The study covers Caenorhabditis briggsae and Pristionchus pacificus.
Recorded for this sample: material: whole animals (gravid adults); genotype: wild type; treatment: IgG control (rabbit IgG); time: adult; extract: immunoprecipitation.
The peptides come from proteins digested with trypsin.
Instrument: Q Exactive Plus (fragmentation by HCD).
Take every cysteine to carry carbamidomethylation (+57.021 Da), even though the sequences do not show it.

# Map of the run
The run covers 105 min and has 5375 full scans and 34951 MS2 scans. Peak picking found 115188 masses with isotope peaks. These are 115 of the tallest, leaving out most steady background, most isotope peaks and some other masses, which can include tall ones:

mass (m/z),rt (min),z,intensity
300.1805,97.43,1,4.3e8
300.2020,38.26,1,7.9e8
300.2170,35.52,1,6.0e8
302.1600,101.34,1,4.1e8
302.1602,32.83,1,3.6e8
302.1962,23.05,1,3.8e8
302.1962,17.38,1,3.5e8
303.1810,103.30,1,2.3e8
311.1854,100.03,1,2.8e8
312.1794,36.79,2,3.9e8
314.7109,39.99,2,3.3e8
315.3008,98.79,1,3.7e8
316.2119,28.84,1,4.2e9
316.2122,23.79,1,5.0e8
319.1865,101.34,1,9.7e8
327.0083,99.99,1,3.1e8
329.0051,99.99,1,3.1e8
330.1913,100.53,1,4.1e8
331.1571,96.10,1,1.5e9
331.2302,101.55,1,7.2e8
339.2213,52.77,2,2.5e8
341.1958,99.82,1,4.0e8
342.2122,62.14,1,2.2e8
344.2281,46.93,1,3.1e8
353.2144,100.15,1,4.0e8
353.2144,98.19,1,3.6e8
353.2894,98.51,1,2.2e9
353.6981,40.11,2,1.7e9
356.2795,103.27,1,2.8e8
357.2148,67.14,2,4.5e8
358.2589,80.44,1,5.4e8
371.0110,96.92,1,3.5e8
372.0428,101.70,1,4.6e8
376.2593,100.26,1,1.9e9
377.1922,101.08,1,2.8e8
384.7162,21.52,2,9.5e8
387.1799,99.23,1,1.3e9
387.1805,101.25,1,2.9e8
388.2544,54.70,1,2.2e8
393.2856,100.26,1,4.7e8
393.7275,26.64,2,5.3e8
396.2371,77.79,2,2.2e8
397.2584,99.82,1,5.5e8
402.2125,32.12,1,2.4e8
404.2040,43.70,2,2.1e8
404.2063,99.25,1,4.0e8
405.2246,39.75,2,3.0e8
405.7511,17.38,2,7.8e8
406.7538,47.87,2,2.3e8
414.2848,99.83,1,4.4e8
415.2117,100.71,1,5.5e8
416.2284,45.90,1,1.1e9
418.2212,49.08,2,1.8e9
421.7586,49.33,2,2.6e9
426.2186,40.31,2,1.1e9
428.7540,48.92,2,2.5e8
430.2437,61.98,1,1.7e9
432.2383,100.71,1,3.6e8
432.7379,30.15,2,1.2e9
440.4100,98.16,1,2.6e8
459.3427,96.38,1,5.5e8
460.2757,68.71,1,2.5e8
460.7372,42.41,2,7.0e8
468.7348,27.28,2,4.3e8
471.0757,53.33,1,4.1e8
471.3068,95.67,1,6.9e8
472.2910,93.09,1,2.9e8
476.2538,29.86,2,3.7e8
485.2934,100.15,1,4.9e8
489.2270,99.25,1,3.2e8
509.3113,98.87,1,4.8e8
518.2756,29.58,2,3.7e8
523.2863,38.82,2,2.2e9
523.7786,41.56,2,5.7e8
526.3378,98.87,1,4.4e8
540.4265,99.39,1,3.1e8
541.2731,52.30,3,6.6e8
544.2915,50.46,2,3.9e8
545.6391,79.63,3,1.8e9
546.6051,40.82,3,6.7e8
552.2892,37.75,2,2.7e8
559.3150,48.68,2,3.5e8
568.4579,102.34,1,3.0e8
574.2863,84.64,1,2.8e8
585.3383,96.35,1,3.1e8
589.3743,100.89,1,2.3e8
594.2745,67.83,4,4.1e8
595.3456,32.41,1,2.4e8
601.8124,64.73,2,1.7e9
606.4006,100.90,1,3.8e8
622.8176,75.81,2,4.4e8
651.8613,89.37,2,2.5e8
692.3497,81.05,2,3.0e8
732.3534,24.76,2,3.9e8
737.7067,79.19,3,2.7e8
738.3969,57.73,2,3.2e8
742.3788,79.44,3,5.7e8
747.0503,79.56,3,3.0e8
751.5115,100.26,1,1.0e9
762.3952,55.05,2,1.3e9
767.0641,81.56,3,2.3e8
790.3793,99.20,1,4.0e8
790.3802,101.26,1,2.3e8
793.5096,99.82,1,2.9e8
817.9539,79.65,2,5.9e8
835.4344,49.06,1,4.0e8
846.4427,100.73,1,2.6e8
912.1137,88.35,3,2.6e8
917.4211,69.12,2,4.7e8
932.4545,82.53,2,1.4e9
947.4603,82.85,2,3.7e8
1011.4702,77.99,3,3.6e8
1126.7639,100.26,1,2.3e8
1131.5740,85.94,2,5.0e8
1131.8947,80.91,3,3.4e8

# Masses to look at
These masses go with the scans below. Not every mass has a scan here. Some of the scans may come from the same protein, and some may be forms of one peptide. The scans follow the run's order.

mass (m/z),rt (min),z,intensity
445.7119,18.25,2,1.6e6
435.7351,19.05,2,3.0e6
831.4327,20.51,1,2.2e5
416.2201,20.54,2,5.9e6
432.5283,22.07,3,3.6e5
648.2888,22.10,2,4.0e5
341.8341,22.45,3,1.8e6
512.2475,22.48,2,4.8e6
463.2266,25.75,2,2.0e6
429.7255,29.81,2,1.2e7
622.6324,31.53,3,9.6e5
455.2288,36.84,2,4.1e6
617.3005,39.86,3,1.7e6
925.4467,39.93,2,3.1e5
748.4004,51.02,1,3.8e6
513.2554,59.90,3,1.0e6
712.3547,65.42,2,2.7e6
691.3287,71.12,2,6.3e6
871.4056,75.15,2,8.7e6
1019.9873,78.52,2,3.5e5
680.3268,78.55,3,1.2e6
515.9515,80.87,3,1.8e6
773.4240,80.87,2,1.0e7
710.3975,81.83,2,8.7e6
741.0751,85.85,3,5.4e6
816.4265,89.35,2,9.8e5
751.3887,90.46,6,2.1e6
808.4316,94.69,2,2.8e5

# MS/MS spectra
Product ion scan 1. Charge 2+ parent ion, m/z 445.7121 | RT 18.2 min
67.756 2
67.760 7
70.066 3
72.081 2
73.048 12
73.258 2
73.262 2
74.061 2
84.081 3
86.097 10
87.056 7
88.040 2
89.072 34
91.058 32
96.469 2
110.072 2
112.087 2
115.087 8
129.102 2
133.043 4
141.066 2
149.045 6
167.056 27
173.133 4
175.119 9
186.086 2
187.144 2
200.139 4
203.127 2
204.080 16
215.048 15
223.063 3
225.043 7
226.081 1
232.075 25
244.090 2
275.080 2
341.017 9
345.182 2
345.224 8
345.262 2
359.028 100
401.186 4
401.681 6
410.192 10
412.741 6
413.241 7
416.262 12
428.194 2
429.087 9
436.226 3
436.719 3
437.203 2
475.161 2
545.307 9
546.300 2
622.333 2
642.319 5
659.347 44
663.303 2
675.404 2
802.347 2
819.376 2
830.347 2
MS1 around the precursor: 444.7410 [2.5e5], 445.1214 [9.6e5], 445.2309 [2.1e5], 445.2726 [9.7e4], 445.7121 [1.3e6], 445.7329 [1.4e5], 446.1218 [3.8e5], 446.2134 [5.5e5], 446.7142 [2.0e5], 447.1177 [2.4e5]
Best candidate: ACNEAGIR
Conf.: high
Runners-up: none in contention
From: Calcium-transporting ATPase (WBGene00275943, A0A2A6BBJ4, Pristionchus pacificus)
Fragment ions: 86.10: imm. L/I; 87.06: imm. N; 112.09: imm. R-NH3; 133.04: imm. C(cam); 175.12: y1; 204.08: a2; 232.08: b2; 345.22: y3; 401.19: y7-H2O^2; 401.68: y7-NH3^2; 410.19: y7^2; 416.26: y4; 437.20: precursor-NH3^2; 475.16: b4; 545.31: y5; 642.32: y6-NH3; 659.35: y6; 802.35: y7-NH3; 819.38: y7

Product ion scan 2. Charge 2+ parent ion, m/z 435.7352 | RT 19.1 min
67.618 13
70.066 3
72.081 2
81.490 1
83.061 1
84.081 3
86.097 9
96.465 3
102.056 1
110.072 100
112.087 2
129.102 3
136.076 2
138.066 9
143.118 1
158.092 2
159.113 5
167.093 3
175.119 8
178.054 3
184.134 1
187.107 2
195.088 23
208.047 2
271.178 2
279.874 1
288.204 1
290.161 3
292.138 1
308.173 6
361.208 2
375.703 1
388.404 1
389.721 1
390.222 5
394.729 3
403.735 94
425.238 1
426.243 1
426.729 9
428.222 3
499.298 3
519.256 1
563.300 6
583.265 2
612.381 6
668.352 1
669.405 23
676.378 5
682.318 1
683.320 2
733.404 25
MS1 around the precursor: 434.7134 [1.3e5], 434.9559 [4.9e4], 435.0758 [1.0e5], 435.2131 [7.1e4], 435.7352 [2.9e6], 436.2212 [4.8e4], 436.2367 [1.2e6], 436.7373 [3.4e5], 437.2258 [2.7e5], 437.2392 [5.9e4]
Best candidate: HGIQM[+15.9949]IR
Conf.: very high
Runners-up: none in contention
From: Calcium-transporting ATPase (WBGene00275943, A0A2A6BBJ4, Pristionchus pacificus)
Fragment ions: 86.10: imm. L/I; 110.07: imm. H; 112.09: imm. R-NH3; 158.09: y1-NH3; 167.09: a2; 175.12: y1; 195.09: b2; 271.18: y2-NH3; 288.20: y2; 290.16: b3-H2O; 292.14: b5^2; 308.17: b3; 403.74: precursor-CH4SO^2; 426.73: precursor-H2O^2; 499.30: y4-CH4SO; 563.30: y4; 583.27: b5; 612.38: y5-CH4SO; 669.41: y6-CH4SO; 676.38: y5; 733.40: y6

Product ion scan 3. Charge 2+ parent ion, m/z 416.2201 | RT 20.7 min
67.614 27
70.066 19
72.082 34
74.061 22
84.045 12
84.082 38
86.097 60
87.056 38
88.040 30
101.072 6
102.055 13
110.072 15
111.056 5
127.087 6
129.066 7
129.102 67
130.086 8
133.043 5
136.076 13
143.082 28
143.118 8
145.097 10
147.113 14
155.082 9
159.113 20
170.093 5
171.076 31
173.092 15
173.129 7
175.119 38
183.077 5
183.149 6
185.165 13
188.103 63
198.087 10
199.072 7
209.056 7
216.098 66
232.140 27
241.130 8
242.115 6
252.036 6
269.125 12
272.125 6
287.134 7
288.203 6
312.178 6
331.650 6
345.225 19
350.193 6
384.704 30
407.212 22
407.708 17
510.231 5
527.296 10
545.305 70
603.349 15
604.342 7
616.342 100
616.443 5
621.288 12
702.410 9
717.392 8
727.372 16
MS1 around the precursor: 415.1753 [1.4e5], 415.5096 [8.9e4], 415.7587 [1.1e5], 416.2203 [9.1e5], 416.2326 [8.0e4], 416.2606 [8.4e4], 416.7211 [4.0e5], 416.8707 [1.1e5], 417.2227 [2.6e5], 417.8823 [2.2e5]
Best candidate: NTAEAIGR
Conf.: very high
Runners-up: none in contention
From: Calcium-transporting ATPase (WBGene00275943, A0A2A6BBJ4, Pristionchus pacificus)
Fragment ions: 74.06: imm. T; 84.05: imm. E-H2O; 86.10: imm. L/I; 87.06: a1; 102.06: imm. E; 145.10: int(TA-CO); 155.08: int(TA-H2O); 173.09: int(TA); 175.12: y1; 188.10: a2; 198.09: b2-H2O; 199.07: b2-NH3; 216.10: b2; 232.14: y2; 269.13: b3-H2O; 272.13: int(AEA); 287.13: b3; 345.23: y3; 350.19: y7-H2O^2; 407.21: precursor-H2O^2; 407.71: precursor-NH3^2; 527.30: y5-H2O; 545.31: y5; 616.34: y6; 717.39: y7

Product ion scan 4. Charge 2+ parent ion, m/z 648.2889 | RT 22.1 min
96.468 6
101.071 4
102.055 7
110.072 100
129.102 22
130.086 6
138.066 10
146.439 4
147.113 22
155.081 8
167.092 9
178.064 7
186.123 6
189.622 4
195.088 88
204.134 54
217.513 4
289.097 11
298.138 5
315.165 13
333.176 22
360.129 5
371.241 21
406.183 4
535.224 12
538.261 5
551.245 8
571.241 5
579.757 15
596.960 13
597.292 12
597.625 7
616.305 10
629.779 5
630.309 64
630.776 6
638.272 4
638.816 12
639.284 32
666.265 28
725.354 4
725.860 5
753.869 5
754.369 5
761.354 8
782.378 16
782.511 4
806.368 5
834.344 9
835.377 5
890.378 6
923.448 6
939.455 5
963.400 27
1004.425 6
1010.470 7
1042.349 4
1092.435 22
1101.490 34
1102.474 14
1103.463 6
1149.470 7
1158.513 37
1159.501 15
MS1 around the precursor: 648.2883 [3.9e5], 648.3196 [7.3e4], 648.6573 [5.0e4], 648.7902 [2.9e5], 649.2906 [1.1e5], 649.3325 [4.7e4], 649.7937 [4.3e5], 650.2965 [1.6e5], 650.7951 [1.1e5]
Best candidate: HGPNEMPAEEGK
Conf.: very high
Runners-up: none in contention
From: Calcium-transporting ATPase (WBGene00275943, A0A2A6BBJ4, Pristionchus pacificus)
Fragment ions: 102.06: imm. E; 110.07: imm. H; 129.10: y1-H2O; 130.09: y1-NH3; 147.11: y1; 155.08: int(GP); 167.09: a2; 186.12: y2-H2O; 195.09: b2; 204.13: y2; 298.14: int(PAE); 315.17: y3-H2O; 333.18: y3; 406.18: b4; 535.22: b5; 551.25: y10^2; 571.24: y11-NH3^2; 579.76: y11^2; 630.31: y6; 638.27: a6; 639.28: precursor-H2O^2; 666.27: b6; 761.35: y7; 834.34: b8; 890.38: y8; 963.40: b9; 1004.43: y9; 1092.44: b10; 1101.49: y10; 1149.47: b11; 1158.51: y11

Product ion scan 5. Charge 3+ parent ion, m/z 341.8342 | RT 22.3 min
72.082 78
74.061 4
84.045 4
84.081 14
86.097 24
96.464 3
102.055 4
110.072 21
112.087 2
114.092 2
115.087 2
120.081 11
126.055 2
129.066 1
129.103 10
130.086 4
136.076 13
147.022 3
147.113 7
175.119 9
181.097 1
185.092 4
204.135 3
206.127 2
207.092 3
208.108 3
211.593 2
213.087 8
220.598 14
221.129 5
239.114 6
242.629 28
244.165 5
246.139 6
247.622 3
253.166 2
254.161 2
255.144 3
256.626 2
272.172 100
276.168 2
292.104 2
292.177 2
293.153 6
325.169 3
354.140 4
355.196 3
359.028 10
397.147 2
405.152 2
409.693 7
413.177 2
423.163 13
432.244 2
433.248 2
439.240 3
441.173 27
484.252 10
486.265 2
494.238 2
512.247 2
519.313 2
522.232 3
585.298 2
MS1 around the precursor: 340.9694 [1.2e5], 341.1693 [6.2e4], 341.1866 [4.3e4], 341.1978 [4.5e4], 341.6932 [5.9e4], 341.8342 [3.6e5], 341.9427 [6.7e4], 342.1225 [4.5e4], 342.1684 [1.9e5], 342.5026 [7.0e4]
Best candidate: HTDSVPDPR
Conf.: very high
Runners-up: none in contention
From: Calcium-transporting ATPase (WBGene00275943, A0A2A6BBJ4, Pristionchus pacificus)
Fragment ions: 72.08: imm. V; 74.06: imm. T; 110.07: imm. H; 112.09: imm. R-NH3; 175.12: y1; 185.09: int(PD-CO); 213.09: int(PD); 239.11: b2; 242.63: y4^2; 254.16: y2-H2O; 255.14: y2-NH3; 272.17: y2; 354.14: b3; 413.18: a4; 423.16: b4-H2O; 441.17: b4; 484.25: y4; 512.25: precursor^2; 522.23: b5-H2O

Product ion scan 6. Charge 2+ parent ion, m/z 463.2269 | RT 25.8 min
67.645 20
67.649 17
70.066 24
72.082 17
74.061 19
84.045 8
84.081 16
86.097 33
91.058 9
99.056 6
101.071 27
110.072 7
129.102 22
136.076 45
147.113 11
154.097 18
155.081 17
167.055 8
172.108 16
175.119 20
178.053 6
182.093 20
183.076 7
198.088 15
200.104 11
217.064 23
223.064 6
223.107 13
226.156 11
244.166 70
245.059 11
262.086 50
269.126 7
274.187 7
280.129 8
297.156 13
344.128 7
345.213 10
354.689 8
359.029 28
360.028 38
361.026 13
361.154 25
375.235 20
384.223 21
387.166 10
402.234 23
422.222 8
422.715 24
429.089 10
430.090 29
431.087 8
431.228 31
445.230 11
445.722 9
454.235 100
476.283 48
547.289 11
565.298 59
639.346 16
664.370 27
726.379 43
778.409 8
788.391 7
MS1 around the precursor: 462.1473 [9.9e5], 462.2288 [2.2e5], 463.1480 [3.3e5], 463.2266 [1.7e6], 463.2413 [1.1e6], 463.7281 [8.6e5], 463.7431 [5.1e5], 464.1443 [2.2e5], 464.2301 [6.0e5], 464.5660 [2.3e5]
Best candidate: M[+15.9949]NVYGTPK
Conf.: very high
Runners-up: none in contention
From: Calcium-transporting ATPase (WBGene00275943, A0A2A6BBJ4, Pristionchus pacificus)
Fragment ions: 70.07: imm. P; 72.08: imm. V; 74.06: imm. T; 84.08: imm. K-NH3; 129.10: y1-H2O; 136.08: imm. Y; 147.11: y1; 198.09: b2-CH4SO; 226.16: y2-H2O; 244.17: y2; 245.06: b2-NH3; 262.09: b2; 297.16: b3-CH4SO; 344.13: b3-NH3; 345.21: y3; 361.15: b3; 384.22: y4-H2O; 402.23: y4; 431.23: precursor-CH4SO^2; 547.29: y5-H2O; 565.30: y5; 664.37: y6; 778.41: y7

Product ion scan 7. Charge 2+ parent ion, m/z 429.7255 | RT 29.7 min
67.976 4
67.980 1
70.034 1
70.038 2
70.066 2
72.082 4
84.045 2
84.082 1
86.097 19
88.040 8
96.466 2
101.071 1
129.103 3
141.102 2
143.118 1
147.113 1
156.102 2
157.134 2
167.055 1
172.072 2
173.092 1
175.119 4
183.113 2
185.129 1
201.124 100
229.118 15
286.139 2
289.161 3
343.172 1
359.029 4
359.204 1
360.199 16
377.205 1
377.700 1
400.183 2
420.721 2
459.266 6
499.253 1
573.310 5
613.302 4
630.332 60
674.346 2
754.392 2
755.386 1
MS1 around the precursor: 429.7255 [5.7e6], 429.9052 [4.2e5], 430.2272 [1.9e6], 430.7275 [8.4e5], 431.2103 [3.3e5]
Best candidate: DIGNVANR
Conf.: very high
Runners-up: none in contention
From: Calcium-transporting ATPase (WBGene00275943, A0A2A6BBJ4, Pristionchus pacificus)
Fragment ions: 72.08: imm. V; 86.10: imm. L/I; 88.04: a1; 172.07: int(GN); 175.12: y1; 201.12: a2; 229.12: b2; 286.14: b3; 289.16: y2; 343.17: y3-NH3; 360.20: y3; 400.18: b4; 420.72: precursor-H2O^2; 459.27: y4; 499.25: b5; 573.31: y5; 613.30: y6-NH3; 630.33: y6

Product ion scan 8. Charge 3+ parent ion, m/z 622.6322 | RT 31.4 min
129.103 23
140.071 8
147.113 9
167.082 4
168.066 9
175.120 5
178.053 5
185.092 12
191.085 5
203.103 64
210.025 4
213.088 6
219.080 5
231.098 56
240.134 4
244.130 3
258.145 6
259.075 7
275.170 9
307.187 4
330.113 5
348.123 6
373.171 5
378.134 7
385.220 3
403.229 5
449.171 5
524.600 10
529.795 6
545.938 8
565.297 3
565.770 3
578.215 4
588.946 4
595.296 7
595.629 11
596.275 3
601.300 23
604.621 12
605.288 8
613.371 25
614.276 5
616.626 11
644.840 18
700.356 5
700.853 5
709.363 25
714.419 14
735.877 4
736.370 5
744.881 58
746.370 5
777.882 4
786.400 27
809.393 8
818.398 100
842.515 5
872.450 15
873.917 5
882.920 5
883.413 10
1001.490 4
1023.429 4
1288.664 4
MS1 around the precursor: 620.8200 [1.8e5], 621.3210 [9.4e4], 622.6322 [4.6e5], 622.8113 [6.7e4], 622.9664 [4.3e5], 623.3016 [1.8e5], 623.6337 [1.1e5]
Best candidate: TEM[+15.9949]AETESEKTPLQQK
Conf.: very high
Runners-up: none in contention
From: Calcium-transporting ATPase (WBGene00275943, A0A2A6BBJ4, Pristionchus pacificus)
Fragment ions: 129.10: y1-H2O; 147.11: y1; 191.09: int(M[+15.9949]A-CO); 203.10: a2; 213.09: b2-H2O; 219.08: int(M[+15.9949]A); 231.10: b2; 258.15: y2-NH3; 275.17: y2; 307.19: y5^2; 330.11: int(EM[+15.9949]A-H2O); 348.12: int(EM[+15.9949]A); 378.13: b3; 385.22: y3-H2O; 403.23: y3; 449.17: b4; 529.80: y9^2; 545.94: y14^3; 578.22: b5; 588.95: y15^3; 601.30: precursor-CH4SO^3; 613.37: y5; 616.63: precursor-H2O^3; 644.84: y11^2; 700.36: y12-H2O^2; 700.85: y12-NH3^2; 709.36: y12^2; 714.42: y6; 735.88: y13-H2O^2; 736.37: y13-NH3^2; 744.88: y13^2; 786.40: y14-CH4SO^2; 809.39: y14-H2O^2; 818.40: y14^2; 842.52: y7; 873.92: y15-H2O^2; 882.92: y15^2; 1288.66: y11

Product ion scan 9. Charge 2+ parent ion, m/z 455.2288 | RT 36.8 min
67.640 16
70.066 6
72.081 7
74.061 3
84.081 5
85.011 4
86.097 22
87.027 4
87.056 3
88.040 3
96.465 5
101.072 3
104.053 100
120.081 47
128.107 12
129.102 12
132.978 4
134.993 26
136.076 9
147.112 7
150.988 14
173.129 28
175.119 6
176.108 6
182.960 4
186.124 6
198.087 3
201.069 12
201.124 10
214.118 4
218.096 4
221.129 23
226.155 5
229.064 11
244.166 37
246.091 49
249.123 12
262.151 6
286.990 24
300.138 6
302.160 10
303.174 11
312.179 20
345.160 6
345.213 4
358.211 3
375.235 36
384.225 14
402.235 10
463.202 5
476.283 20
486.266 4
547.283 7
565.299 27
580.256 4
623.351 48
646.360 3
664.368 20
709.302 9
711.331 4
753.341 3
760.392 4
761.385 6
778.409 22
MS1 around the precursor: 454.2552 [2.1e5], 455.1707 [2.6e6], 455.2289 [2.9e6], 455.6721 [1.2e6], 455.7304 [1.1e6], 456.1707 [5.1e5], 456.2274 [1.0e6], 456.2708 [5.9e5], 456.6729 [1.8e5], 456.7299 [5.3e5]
Relative to scan 6, the neutral mass is about 16.00 Da lighter. Shared peaks include scan 6's y1, y2, y3, y4, y5, y6 and y7. Moved by the same mass: that scan's b2 to 246.09, b3 to 345.16.
Best candidate: MNVYGTPK
Conf.: very high
Runners-up: none in contention
From: Calcium-transporting ATPase (WBGene00275943, A0A2A6BBJ4, Pristionchus pacificus)
Fragment ions: 70.07: imm. P; 72.08: imm. V; 74.06: imm. T; 84.08: imm. K-NH3; 87.06: imm. N; 104.05: imm. M; 129.10: y1-H2O; 136.08: imm. Y; 147.11: y1; 186.12: int(NV-CO); 214.12: int(NV); 218.10: a2; 226.16: y2-H2O; 229.06: b2-NH3; 244.17: y2; 246.09: b2; 345.16: b3; 345.21: y3; 384.23: y4-H2O; 402.24: y4; 547.28: y5-H2O; 565.30: y5; 646.36: y6-H2O; 664.37: y6; 760.39: y7-H2O; 761.39: y7-NH3; 778.41: y7

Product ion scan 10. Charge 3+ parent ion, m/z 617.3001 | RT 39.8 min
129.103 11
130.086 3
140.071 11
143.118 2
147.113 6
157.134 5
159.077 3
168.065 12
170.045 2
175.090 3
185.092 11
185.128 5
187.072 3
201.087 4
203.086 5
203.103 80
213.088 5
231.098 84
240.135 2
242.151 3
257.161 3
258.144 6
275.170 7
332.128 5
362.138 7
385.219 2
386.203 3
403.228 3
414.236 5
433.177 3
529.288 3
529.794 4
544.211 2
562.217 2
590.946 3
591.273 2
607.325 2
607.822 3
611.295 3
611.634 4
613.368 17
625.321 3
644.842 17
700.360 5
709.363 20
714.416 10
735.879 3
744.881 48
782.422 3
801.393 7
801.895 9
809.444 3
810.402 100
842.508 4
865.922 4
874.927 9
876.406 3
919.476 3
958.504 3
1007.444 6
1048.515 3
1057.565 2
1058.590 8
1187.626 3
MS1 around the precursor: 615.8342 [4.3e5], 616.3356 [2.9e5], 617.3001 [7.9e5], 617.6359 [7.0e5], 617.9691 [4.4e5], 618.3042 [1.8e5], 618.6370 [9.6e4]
Relative to scan 8, this peptide measures about 16.00 Da lighter. The peaks in common include that scan's y3, y5, y6, y7, y9^2, y11^2, y12^2 and y13^2. Moved by the same mass, divided by the ion's charge: that scan's b3 to 362.14, b4 to 433.18, b5 to 562.22, y14^2 to 810.40, y15^2 to 874.93.
Best candidate: TEMAETESEKTPLQQK
Conf.: very high
Runners-up: none in contention
From: Calcium-transporting ATPase (WBGene00275943, A0A2A6BBJ4, Pristionchus pacificus)
Fragment ions: 129.10: y1-H2O; 130.09: y1-NH3; 147.11: y1; 175.09: int(MA-CO); 201.09: int(AE); 203.09: int(MA); 203.10: a2; 213.09: b2-H2O; 231.10: b2; 242.15: int(LQ); 257.16: y2-H2O; 258.14: y2-NH3; 275.17: y2; 332.13: int(EMA); 362.14: b3; 385.22: y3-H2O; 386.20: y3-NH3; 403.23: y3; 433.18: b4; 529.79: y9^2; 544.21: b5-H2O; 562.22: b5; 611.30: precursor-H2O^3; 611.63: precursor-H2O^3 isotope; 613.37: y5; 644.84: y11^2; 700.36: y12-H2O^2; 709.36: y12^2; 714.42: y6; 735.88: y13-H2O^2; 744.88: y13^2; 801.39: y14-H2O^2; 801.90: y14-NH3^2; 810.40: y14^2; 842.51: y7; 865.92: y15-H2O^2; 874.93: y15^2; 1058.59: y9; 1187.63: y10

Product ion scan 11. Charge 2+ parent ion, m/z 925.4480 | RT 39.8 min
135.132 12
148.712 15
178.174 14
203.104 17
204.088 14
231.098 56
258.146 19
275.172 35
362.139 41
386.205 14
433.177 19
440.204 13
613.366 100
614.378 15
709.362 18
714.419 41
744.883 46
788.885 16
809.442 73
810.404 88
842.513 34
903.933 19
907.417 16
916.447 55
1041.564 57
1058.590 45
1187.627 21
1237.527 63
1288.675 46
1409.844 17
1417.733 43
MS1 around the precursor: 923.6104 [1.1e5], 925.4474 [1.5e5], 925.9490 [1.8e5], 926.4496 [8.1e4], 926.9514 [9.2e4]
The same neutral mass as scan 10, in a different charge state and at about the same time. Shared peaks include scan 10's y5, y6, y7, y9, y10, y12^2, y13^2 and y14^2.
Best candidate: TEMAETESEKTPLQQK
Conf.: very high
Runners-up: none in contention
From: Calcium-transporting ATPase (WBGene00275943, A0A2A6BBJ4, Pristionchus pacificus)
Fragment ions: 203.10: a2; 231.10: b2; 258.15: y2-NH3; 275.17: y2; 362.14: b3; 386.21: y3-NH3; 433.18: b4; 613.37: y5; 709.36: y12^2; 714.42: y6; 744.88: y13^2; 810.40: y14^2; 842.51: y7; 916.45: precursor-H2O^2; 1041.56: y9-NH3; 1058.59: y9; 1187.63: y10; 1237.53: b11; 1288.68: y11; 1417.73: y12

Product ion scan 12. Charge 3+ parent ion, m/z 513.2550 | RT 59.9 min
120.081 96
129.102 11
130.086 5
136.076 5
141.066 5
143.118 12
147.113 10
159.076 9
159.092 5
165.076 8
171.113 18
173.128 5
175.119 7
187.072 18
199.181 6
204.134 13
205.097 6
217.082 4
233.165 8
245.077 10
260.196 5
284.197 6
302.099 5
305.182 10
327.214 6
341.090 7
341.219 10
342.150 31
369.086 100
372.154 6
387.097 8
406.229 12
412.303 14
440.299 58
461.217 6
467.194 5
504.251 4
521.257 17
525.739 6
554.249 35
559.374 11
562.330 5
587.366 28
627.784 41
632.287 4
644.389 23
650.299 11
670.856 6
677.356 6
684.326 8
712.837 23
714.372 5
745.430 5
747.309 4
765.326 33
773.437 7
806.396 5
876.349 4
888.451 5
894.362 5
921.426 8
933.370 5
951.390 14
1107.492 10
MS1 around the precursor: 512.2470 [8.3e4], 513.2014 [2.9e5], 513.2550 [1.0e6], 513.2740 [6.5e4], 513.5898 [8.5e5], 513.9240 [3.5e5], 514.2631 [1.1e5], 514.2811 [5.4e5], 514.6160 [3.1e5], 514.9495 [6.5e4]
Best candidate: RIGLFGEDEDTTGK
Conf.: very high
Runners-up: none in contention
From: Calcium-transporting ATPase (WBGene00275943, A0A2A6BBJ4, Pristionchus pacificus)
Fragment ions: 120.08: imm. F; 129.10: y1-H2O; 130.09: y1-NH3; 141.07: int(TG-H2O); 143.12: int(IG-CO); 147.11: y1; 159.08: int(TG); 171.11: int(IG); 187.07: int(GE); 204.13: y2; 205.10: int(FG); 217.08: int(DT); 245.08: int(ED); 284.20: int(IGL); 302.10: int(GED); 305.18: y3; 327.21: b3; 406.23: y4; 412.30: a4; 440.30: b4; 461.22: y13^3; 467.19: y9-H2O^2; 521.26: y5; 559.37: a5; 587.37: b5; 632.29: y6-H2O; 644.39: b6; 650.30: y6; 747.31: y7-H2O; 765.33: y7; 773.44: b7; 888.45: b8; 894.36: y8; 951.39: y9

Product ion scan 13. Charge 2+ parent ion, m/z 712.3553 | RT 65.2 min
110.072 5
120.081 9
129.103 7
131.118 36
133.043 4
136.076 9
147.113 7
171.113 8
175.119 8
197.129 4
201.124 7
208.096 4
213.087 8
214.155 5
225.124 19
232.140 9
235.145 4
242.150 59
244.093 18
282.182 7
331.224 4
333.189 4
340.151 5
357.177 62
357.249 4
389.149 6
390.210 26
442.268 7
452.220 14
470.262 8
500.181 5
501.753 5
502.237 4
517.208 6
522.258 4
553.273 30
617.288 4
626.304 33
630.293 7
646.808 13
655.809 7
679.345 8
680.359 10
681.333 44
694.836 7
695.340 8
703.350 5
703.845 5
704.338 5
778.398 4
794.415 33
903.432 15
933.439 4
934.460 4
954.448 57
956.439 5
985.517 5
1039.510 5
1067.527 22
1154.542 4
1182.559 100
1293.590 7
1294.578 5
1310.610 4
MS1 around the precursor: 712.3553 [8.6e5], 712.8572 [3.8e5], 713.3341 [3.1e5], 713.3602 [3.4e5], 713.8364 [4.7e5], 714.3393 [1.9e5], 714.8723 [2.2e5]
Best candidate: IQDLCIQYGTGR
Conf.: very high
Runners-up: none in contention
From: Calcium-transporting ATPase (WBGene00275943, A0A2A6BBJ4, Pristionchus pacificus)
Fragment ions: 133.04: imm. C(cam); 136.08: imm. Y; 175.12: y1; 214.16: a2; 225.12: b2-NH3; 232.14: y2; 242.15: b2; 244.09: int(QD); 333.19: y3; 340.15: b3-NH3; 357.18: b3; 389.15: int(DLC); 390.21: y4; 442.27: a4; 470.26: b4; 502.24: int(DLCI); 517.21: int(QDLC); 553.27: y5; 630.29: b5; 646.81: y11-H2O^2; 655.81: y11^2; 681.33: y6; 703.35: precursor-H2O^2; 703.85: precursor-NH3^2; 794.42: y7; 954.45: y8; 1067.53: y9; 1182.56: y10; 1293.59: y11-NH3; 1310.61: y11

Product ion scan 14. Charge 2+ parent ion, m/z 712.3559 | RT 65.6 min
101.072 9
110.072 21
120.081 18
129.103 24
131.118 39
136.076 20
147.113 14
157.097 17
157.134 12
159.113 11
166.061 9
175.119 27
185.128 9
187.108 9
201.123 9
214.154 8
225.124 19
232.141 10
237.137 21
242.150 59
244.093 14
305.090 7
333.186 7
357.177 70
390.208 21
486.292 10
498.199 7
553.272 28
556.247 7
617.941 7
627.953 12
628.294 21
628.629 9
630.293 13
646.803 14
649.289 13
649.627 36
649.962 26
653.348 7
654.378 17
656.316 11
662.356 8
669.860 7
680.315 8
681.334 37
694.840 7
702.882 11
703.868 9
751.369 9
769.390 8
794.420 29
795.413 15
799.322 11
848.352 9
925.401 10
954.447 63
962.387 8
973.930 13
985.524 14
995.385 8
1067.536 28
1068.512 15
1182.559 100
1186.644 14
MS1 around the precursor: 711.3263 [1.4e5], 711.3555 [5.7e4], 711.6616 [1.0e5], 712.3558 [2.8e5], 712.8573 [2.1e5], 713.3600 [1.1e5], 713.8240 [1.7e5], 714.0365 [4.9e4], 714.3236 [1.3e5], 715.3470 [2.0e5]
Same precursor as scan 13 and at about the same time. The peaks in common include that scan's y3, y4, y5, y6, y7, y8, y9 and y10.
Best candidate: IQDLCIQYGTGR
Conf.: very high
Runners-up: none in contention
From: Calcium-transporting ATPase (WBGene00275943, A0A2A6BBJ4, Pristionchus pacificus)
Fragment ions: 101.07: imm. Q; 136.08: imm. Y; 175.12: y1; 214.15: a2; 225.12: b2-NH3; 232.14: y2; 242.15: b2; 244.09: int(QD); 333.19: y3; 357.18: b3; 390.21: y4; 553.27: y5; 630.29: b5; 646.80: y11-H2O^2; 681.33: y6; 794.42: y7; 954.45: y8; 1067.54: y9; 1182.56: y10

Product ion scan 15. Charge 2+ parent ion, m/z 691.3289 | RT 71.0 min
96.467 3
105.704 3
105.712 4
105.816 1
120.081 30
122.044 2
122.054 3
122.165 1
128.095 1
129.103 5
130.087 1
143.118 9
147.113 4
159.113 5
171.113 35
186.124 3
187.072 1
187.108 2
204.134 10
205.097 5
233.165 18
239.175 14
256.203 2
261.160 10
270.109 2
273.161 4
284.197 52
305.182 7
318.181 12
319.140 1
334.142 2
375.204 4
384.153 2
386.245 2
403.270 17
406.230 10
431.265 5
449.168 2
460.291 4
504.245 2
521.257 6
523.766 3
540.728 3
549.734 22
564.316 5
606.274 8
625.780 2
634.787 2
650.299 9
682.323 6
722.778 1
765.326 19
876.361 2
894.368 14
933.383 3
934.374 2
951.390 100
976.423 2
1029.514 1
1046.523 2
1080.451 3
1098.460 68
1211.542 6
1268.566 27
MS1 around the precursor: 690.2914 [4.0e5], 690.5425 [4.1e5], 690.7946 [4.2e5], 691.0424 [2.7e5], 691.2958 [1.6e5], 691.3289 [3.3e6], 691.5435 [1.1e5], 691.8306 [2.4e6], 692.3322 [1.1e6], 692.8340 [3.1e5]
Compared with scan 12, the neutral mass is about 156.10 Da lighter. Shared peaks include that scan's y2, y3, y4, y5, y6, y7, y8 and y9. Shifted by that mass: scan 12's b3 to 171.11 (b2 here), b4 to 284.20 (b3 here), b5 to 431.27 (b4 here).
Best candidate: IGLFGEDEDTTGK
Conf.: very high
Runners-up: none in contention
From: Calcium-transporting ATPase (WBGene00275943, A0A2A6BBJ4, Pristionchus pacificus)
Fragment ions: 120.08: imm. F; 129.10: y1-H2O; 130.09: y1-NH3; 143.12: a2; 147.11: y1; 171.11: b2; 186.12: y2-H2O; 187.07: int(GE); 187.11: y2-NH3; 204.13: y2; 205.10: int(FG); 233.17: int(LF-CO); 256.20: a3; 261.16: int(LF); 284.20: b3; 305.18: y3; 318.18: int(GLF); 334.14: int(FGE); 375.20: int(GLFG); 403.27: a4; 406.23: y4; 431.27: b4; 449.17: int(FGED); 521.26: y5; 540.73: y10-H2O^2; 549.73: y10^2; 606.27: y11^2; 625.78: y12-H2O^2; 634.79: y12^2; 650.30: y6; 682.32: precursor-H2O^2; 765.33: y7; 876.36: y8-H2O; 894.37: y8; 933.38: y9-H2O; 951.39: y9; 976.42: b9; 1080.45: y10-H2O; 1098.46: y10; 1211.54: y11; 1268.57: y12

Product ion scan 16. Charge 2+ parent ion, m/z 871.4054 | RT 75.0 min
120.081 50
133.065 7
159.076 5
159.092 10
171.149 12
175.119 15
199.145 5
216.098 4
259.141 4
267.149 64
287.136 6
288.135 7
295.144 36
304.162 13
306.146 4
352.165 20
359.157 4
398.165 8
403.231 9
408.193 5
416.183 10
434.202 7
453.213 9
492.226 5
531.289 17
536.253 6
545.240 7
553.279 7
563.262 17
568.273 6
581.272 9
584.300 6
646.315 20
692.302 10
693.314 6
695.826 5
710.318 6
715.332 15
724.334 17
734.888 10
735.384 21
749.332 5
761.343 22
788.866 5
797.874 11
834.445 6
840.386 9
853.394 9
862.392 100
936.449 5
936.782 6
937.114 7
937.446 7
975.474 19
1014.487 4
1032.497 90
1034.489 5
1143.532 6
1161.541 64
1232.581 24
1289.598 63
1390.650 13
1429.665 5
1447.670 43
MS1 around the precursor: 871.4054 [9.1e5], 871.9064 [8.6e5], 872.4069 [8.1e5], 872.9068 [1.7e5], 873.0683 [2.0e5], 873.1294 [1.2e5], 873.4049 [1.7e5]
Best candidate: FFGTGAEGLTDDQVER
Conf.: very high
Runners-up: none in contention
From: Calcium-transporting ATPase (WBGene00275943, A0A2A6BBJ4, Pristionchus pacificus)
Fragment ions: 120.08: imm. F; 159.08: int(GT); 175.12: y1; 216.10: int(GTG); 267.15: a2; 287.14: y2-NH3; 288.14: int(FGT-H2O); 295.14: b2; 304.16: y2; 306.15: int(FGT); 352.17: b3; 359.16: int(TGAE); 403.23: y3; 453.21: b4; 492.23: b5-H2O; 531.29: y4; 553.28: a6; 563.26: b6-H2O; 581.27: b6; 646.32: y5; 692.30: b7-H2O; 695.83: y13^2; 710.32: b7; 715.33: y14-H2O^2; 724.33: y14^2; 749.33: b8-H2O; 761.34: y6; 788.87: y15-H2O^2; 797.87: y15^2; 862.39: y7; 975.47: y8; 1014.49: y9-H2O; 1032.50: y9; 1143.53: y10-H2O; 1161.54: y10; 1232.58: y11; 1289.60: y12; 1390.65: y13; 1429.67: y14-H2O; 1447.67: y14

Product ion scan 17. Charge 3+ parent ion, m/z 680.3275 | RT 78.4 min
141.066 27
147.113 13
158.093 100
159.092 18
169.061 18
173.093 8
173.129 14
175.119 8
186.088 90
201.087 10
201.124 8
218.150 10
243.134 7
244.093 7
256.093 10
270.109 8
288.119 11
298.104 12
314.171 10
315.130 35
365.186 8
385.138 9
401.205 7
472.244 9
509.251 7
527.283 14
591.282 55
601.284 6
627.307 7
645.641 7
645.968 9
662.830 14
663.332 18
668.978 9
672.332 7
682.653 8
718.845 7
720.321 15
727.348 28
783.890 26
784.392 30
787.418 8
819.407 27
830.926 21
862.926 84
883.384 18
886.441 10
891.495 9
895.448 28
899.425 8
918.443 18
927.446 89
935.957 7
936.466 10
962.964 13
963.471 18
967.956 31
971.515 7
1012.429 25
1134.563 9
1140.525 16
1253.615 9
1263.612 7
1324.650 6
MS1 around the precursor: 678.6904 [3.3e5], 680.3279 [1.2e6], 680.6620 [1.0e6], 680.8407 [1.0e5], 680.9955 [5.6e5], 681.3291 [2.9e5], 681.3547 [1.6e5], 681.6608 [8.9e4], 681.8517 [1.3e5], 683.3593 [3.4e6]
Best candidate: NAESAIEALKEYEPEM[+15.9949]AK
Conf.: very high
Runners-up: none in contention
From: Calcium-transporting ATPase (WBGene00275943, A0A2A6BBJ4, Pristionchus pacificus)
Fragment ions: 147.11: y1; 158.09: a2; 169.06: b2-NH3; 173.09: int(AE-CO); 186.09: b2; 201.09: int(AE); 201.12: y2-NH3; 218.15: y2; 243.13: int(IE); 270.11: int(AES-H2O); 288.12: int(AES); 298.10: b3-NH3; 314.17: int(AIE); 315.13: b3; 365.19: y3; 385.14: b4-NH3; 401.21: int(ESAI); 527.28: y5-CH4SO; 591.28: y5; 627.31: y10^2; 662.83: y11^2; 663.33: y11^2 isotope; 720.32: y6; 727.35: y12^2; 783.89: y13^2; 784.39: y13^2 isotope; 819.41: y14^2; 830.93: y15-CH4SO^2; 862.93: y15^2; 883.38: y7; 895.45: y16-CH4SO^2; 918.44: y16-H2O^2; 927.45: y16^2; 962.96: y17^2; 963.47: y17^2 isotope; 1012.43: y8; 1140.53: y9; 1253.62: y10; 1324.65: y11

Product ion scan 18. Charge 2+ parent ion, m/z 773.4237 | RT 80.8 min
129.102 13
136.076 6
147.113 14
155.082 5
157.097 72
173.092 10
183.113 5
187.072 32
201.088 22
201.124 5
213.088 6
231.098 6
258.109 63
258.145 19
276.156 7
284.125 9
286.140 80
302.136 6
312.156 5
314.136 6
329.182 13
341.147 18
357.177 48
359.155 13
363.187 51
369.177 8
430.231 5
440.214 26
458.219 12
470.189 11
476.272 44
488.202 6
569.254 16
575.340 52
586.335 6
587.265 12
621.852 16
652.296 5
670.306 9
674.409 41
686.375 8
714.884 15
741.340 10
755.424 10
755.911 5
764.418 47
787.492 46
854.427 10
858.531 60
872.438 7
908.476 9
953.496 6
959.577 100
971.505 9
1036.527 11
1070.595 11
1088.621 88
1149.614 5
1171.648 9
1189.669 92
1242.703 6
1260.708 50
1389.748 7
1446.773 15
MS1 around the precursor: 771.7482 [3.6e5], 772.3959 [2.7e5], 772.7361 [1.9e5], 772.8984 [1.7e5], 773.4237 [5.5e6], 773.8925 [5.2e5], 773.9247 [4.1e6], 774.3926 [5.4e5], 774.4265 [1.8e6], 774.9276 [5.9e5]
Best candidate: VGEATETALVVLSEK
Conf.: very high
Runners-up: none in contention
From: Calcium-transporting ATPase (WBGene00275943, A0A2A6BBJ4, Pristionchus pacificus)
Fragment ions: 129.10: a2; 147.11: y1; 155.08: int(AT-H2O); 157.10: b2; 173.09: int(AT); 183.11: int(LS-H2O); 187.07: int(GE); 201.09: int(EA); 201.12: int(LS); 213.09: int(TE-H2O); 231.10: int(TE); 258.11: int(GEA); 258.15: a3; 276.16: y2; 284.13: int(EAT-H2O); 286.14: b3; 302.14: int(EAT); 329.18: a4; 357.18: b4; 359.16: int(GEAT); 363.19: y3; 440.21: b5-H2O; 476.27: y4; 569.25: b6-H2O; 575.34: y5; 586.34: y11-H2O^2; 587.27: b6; 621.85: y12-H2O^2; 670.31: b7-H2O; 674.41: y6; 686.38: y13-H2O^2; 714.88: y14-H2O^2; 741.34: b8-H2O; 764.42: precursor-H2O^2; 787.49: y7; 854.43: b9-H2O; 858.53: y8; 872.44: b9; 953.50: b10-H2O; 959.58: y9; 971.51: b10; 1088.62: y10; 1171.65: y11-H2O; 1189.67: y11; 1242.70: y12-H2O; 1260.71: y12; 1389.75: y13; 1446.77: y14

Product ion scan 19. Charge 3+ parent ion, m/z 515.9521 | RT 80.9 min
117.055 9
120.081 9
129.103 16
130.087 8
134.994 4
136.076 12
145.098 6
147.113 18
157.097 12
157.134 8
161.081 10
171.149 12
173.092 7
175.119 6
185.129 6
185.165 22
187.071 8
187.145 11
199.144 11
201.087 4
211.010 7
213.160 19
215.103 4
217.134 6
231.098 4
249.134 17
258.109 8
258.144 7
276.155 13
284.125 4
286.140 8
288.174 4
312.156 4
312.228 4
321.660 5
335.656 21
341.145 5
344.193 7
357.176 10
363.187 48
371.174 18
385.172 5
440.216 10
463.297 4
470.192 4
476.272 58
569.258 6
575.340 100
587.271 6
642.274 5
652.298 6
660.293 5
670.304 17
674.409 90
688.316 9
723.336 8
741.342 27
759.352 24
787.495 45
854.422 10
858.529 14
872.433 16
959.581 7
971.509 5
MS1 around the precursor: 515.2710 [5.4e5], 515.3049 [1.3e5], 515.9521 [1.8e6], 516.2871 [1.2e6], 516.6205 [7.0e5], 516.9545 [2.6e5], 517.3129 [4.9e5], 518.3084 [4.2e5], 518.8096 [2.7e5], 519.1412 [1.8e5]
Same neutral mass as scan 18, at another charge and at about the same time. Shared peaks include that scan's y2, y3, y4, y5, y6, y7, y8 and y9.
Best candidate: VGEATETALVVLSEK
Conf.: very high
Runners-up: none in contention
From: Calcium-transporting ATPase (WBGene00275943, A0A2A6BBJ4, Pristionchus pacificus)
Fragment ions: 129.10: a2; 130.09: y1-NH3; 147.11: y1; 157.10: b2; 157.13: int(AL-CO); 171.15: int(VV-CO); 173.09: y3-H2O^2; 185.13: int(AL); 185.17: int(LV-CO); 187.07: int(GE); 199.14: int(VV); 201.09: int(EA); 213.16: int(LV); 231.10: int(TE); 258.11: int(GEA); 258.14: a3; 276.16: y2; 286.14: b3; 288.17: y5^2; 312.23: int(LVV); 357.18: b4; 363.19: y3; 440.22: b5-H2O; 476.27: y4; 569.26: b6-H2O; 575.34: y5; 587.27: b6; 670.30: b7-H2O; 674.41: y6; 688.32: b7; 741.34: b8-H2O; 759.35: b8; 787.50: y7; 854.42: b9-H2O; 858.53: y8; 872.43: b9; 959.58: y9; 971.51: b10

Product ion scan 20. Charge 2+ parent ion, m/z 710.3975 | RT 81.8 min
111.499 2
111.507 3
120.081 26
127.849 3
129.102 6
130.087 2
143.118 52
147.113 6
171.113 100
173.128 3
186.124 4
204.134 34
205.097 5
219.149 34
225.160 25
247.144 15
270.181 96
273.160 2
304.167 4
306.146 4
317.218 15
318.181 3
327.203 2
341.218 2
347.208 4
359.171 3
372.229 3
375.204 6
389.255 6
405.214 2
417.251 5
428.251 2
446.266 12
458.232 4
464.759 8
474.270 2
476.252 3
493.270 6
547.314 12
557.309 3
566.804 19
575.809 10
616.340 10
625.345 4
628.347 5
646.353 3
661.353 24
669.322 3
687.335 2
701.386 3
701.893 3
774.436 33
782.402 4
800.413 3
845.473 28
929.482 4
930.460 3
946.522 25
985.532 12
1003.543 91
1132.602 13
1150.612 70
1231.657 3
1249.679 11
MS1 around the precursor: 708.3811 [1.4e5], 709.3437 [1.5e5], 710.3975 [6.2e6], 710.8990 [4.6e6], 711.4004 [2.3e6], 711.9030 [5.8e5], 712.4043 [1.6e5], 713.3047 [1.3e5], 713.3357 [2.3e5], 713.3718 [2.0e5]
Best candidate: GIVFGTALNTEIGK
Conf.: very high
Runners-up: none in contention
From: Calcium-transporting ATPase (WBGene00275943, A0A2A6BBJ4, Pristionchus pacificus)
Fragment ions: 120.08: imm. F; 129.10: y1-H2O; 130.09: y1-NH3; 143.12: a2; 147.11: y1; 171.11: b2; 186.12: y2-H2O; 204.13: y2; 205.10: int(FG); 219.15: int(VF-CO); 247.14: int(VF); 270.18: b3; 304.17: int(VFG); 306.15: int(FGT); 317.22: y3; 389.26: a4; 405.21: int(VFGT); 417.25: b4; 428.25: y4-H2O; 446.27: y4; 464.76: y9-H2O^2; 474.27: b5; 493.27: y10-H2O^2; 547.31: y5; 557.31: b6-H2O; 566.80: y11-H2O^2; 575.81: y11^2; 616.34: y12-H2O^2; 625.35: y12^2; 628.35: b7-H2O; 646.35: b7; 661.35: y6; 701.39: precursor-H2O^2; 701.89: precursor-H2O^2 isotope; 774.44: y7; 845.47: y8; 946.52: y9; 985.53: y10-H2O; 1003.54: y10; 1132.60: y11-H2O; 1150.61: y11; 1249.68: y12

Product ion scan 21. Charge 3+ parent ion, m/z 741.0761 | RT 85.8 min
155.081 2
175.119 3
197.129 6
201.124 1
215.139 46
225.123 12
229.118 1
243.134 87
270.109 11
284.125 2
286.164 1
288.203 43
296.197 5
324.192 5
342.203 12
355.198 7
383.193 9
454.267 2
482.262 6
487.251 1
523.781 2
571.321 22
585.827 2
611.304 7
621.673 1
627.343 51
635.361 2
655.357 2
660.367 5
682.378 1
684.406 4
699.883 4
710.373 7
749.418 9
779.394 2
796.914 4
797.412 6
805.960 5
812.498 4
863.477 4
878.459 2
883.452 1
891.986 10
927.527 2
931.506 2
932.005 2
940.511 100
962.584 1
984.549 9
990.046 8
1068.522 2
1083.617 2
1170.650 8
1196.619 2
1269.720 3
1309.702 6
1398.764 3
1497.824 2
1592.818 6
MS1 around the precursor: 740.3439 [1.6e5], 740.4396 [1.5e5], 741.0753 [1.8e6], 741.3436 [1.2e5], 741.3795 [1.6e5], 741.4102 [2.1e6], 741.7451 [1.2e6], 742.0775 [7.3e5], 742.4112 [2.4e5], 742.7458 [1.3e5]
Best candidate: ELVPGDLVEVSVGDKIPADLR
Conf.: low
Runners-up: ELVPGDIVEVSVGDKIPADLR [low]
The sequence fits with Ile and with Leu.
From: Calcium-transporting ATPase (WBGene00275943, A0A2A6BBJ4, Pristionchus pacificus)
Fragment ions (best match): 155.08: int(PG); 175.12: y1; 197.13: int(VP); 201.12: int(DL-CO); 215.14: a2; 225.12: b2-H2O; 229.12: int(DL); 243.13: b2; 270.11: int(PGD); 284.13: int(PAD); 286.16: y5^2; 288.20: y2; 324.19: b3-H2O; 342.20: b3; 383.19: int(PGDL); 454.27: int(DKIP); 482.26: int(PGDLV); 571.32: y5; 585.83: y11^2; 611.30: b6; 627.34: y18^3; 635.36: y12^2; 660.37: y19^3; 684.41: y6; 699.88: y13^2; 749.42: y14^2; 805.96: y15^2; 812.50: y7; 863.48: y16^2; 891.99: y17^2; 927.53: y8; 931.51: y18-H2O^2; 932.01: y18-NH3^2; 940.51: y18^2; 984.55: y9; 990.05: y19^2; 1083.62: y10; 1170.65: y11; 1269.72: y12; 1398.76: y13; 1497.82: y14

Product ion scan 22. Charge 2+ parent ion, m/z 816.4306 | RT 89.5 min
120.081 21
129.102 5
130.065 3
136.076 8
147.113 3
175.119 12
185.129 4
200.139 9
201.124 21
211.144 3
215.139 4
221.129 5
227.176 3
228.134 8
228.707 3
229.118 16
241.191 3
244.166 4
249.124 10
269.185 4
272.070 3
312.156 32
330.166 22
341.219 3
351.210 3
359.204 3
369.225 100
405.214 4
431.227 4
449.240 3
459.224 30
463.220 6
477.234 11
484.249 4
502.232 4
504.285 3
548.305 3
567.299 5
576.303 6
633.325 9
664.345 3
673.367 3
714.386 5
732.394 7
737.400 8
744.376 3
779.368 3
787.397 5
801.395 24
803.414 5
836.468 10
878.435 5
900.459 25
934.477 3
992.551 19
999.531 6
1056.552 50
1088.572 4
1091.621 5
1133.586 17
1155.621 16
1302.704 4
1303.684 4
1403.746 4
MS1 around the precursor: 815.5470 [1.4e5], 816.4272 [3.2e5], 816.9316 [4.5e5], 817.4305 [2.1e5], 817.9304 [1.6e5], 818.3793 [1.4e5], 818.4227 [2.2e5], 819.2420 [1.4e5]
Best candidate: DITFVGVVGM[+15.9949]LDPPR
Conf.: very high
Runners-up: none in contention
From: Calcium-transporting ATPase (WBGene00275943, A0A2A6BBJ4, Pristionchus pacificus)
Fragment ions: 120.08: imm. F; 175.12: y1; 201.12: a2; 215.14: int(IT); 221.13: int(TF-CO); 229.12: b2; 249.12: int(TF); 312.16: b3-H2O; 330.17: b3; 369.23: y3; 405.21: int(TFVG); 449.24: a4; 459.22: b4-H2O; 477.23: b4; 484.25: y4; 548.31: a5; 576.30: b5; 633.33: b6; 714.39: b7-H2O; 732.39: b7; 737.40: y7-CH4SO; 744.38: y6; 801.40: y7; 836.47: y8-CH4SO; 900.46: y8; 992.55: y10-CH4SO; 999.53: y9; 1056.55: y10; 1091.62: y11-CH4SO; 1155.62: y11; 1403.75: y13

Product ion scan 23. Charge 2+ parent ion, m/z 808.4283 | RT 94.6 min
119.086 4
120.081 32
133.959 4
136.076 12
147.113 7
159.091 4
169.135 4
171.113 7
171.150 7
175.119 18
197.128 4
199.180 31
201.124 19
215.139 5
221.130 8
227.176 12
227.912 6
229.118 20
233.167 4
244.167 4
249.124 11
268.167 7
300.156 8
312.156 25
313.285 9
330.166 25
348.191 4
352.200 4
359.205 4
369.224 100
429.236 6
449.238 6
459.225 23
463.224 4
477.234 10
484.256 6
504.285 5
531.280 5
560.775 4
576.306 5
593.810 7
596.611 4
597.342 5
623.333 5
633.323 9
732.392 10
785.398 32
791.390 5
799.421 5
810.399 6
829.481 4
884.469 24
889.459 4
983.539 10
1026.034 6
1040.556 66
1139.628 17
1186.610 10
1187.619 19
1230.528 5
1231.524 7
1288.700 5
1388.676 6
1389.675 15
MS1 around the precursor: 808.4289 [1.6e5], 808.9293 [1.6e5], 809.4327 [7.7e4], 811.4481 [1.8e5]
Against scan 22, this peptide measures about 16.00 Da lighter. Shared peaks include that scan's b3, b4, b5, b6, b7, y1, y3 and y4. Moved by the same mass: scan 22's y7 to 785.40, y8 to 884.47, y9 to 983.54, y10 to 1040.56, y11 to 1139.63.
Best candidate: DITFVGVVGMLDPPR
Conf.: very high
Runners-up: none in contention
From: Calcium-transporting ATPase (WBGene00275943, A0A2A6BBJ4, Pristionchus pacificus)
Fragment ions: 120.08: imm. F; 175.12: y1; 197.13: int(IT-H2O); 201.12: a2; 215.14: int(IT); 221.13: int(TF-CO); 229.12: b2; 249.12: int(TF); 312.16: b3-H2O; 330.17: b3; 348.19: int(TFV); 352.20: y3-NH3; 369.22: y3; 449.24: a4; 459.23: b4-H2O; 477.23: b4; 484.26: y4; 576.31: b5; 597.34: y5; 633.32: b6; 732.39: b7; 785.40: y7; 799.42: precursor-H2O^2; 884.47: y8; 983.54: y9; 1040.56: y10; 1139.63: y11

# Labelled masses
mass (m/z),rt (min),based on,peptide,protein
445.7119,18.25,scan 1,ACNEAGIR,Calcium-transporting ATPase (A0A2A6BBJ4)
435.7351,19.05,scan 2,HGIQM[+15.9949]IR,Calcium-transporting ATPase (A0A2A6BBJ4)
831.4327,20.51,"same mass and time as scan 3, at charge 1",NTAEAIGR,Calcium-transporting ATPase (A0A2A6BBJ4)
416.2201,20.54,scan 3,NTAEAIGR,Calcium-transporting ATPase (A0A2A6BBJ4)
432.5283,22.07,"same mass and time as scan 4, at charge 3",HGPNEMPAEEGK,Calcium-transporting ATPase (A0A2A6BBJ4)
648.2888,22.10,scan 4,HGPNEMPAEEGK,Calcium-transporting ATPase (A0A2A6BBJ4)
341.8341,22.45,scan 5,HTDSVPDPR,Calcium-transporting ATPase (A0A2A6BBJ4)
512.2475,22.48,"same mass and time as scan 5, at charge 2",HTDSVPDPR,Calcium-transporting ATPase (A0A2A6BBJ4)
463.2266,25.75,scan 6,M[+15.9949]NVYGTPK,Calcium-transporting ATPase (A0A2A6BBJ4)
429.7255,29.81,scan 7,DIGNVANR,Calcium-transporting ATPase (A0A2A6BBJ4)
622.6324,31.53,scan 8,TEM[+15.9949]AETESEKTPLQQK,Calcium-transporting ATPase (A0A2A6BBJ4)
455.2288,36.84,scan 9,MNVYGTPK,Calcium-transporting ATPase (A0A2A6BBJ4)
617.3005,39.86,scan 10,TEMAETESEKTPLQQK,Calcium-transporting ATPase (A0A2A6BBJ4)
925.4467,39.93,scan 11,TEMAETESEKTPLQQK,Calcium-transporting ATPase (A0A2A6BBJ4)
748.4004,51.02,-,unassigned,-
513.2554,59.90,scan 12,RIGLFGEDEDTTGK,Calcium-transporting ATPase (A0A2A6BBJ4)
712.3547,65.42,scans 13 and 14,IQDLCIQYGTGR,Calcium-transporting ATPase (A0A2A6BBJ4)
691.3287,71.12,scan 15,IGLFGEDEDTTGK,Calcium-transporting ATPase (A0A2A6BBJ4)
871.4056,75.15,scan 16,FFGTGAEGLTDDQVER,Calcium-transporting ATPase (A0A2A6BBJ4)
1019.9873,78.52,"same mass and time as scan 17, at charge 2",NAESAIEALKEYEPEM[+15.9949]AK,Calcium-transporting ATPase (A0A2A6BBJ4)
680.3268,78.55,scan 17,NAESAIEALKEYEPEM[+15.9949]AK,Calcium-transporting ATPase (A0A2A6BBJ4)
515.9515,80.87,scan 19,VGEATETALVVLSEK,Calcium-transporting ATPase (A0A2A6BBJ4)
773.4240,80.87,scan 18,VGEATETALVVLSEK,Calcium-transporting ATPase (A0A2A6BBJ4)
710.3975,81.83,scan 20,GIVFGTALNTEIGK,Calcium-transporting ATPase (A0A2A6BBJ4)
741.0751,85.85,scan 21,ELVPGDLVEVSVGDKIPADLR (I or L uncertain),Calcium-transporting ATPase (A0A2A6BBJ4)
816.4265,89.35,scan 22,DITFVGVVGM[+15.9949]LDPPR,Calcium-transporting ATPase (A0A2A6BBJ4)
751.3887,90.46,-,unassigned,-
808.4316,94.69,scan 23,DITFVGVVGMLDPPR,Calcium-transporting ATPase (A0A2A6BBJ4)

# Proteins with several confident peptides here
- Scans 1, 2, 3, 4, 5, 6, 7, 8, 9, 10, 11, 12, 13, 14, 15, 16, 17, 18, 19, 20, 21, 22 and 23: 17 peptides of Calcium-transporting ATPase (WBGene00275943, A0A2A6BBJ4, Pristionchus pacificus). These scans cover residues 15-30, 35-46, 113-130, 137-143, 146-166, 192-200, 223-236, 239-254, 441-463, 470-477, 545-556, 590-604, 613-620 and 630-651 of its 1064 residues.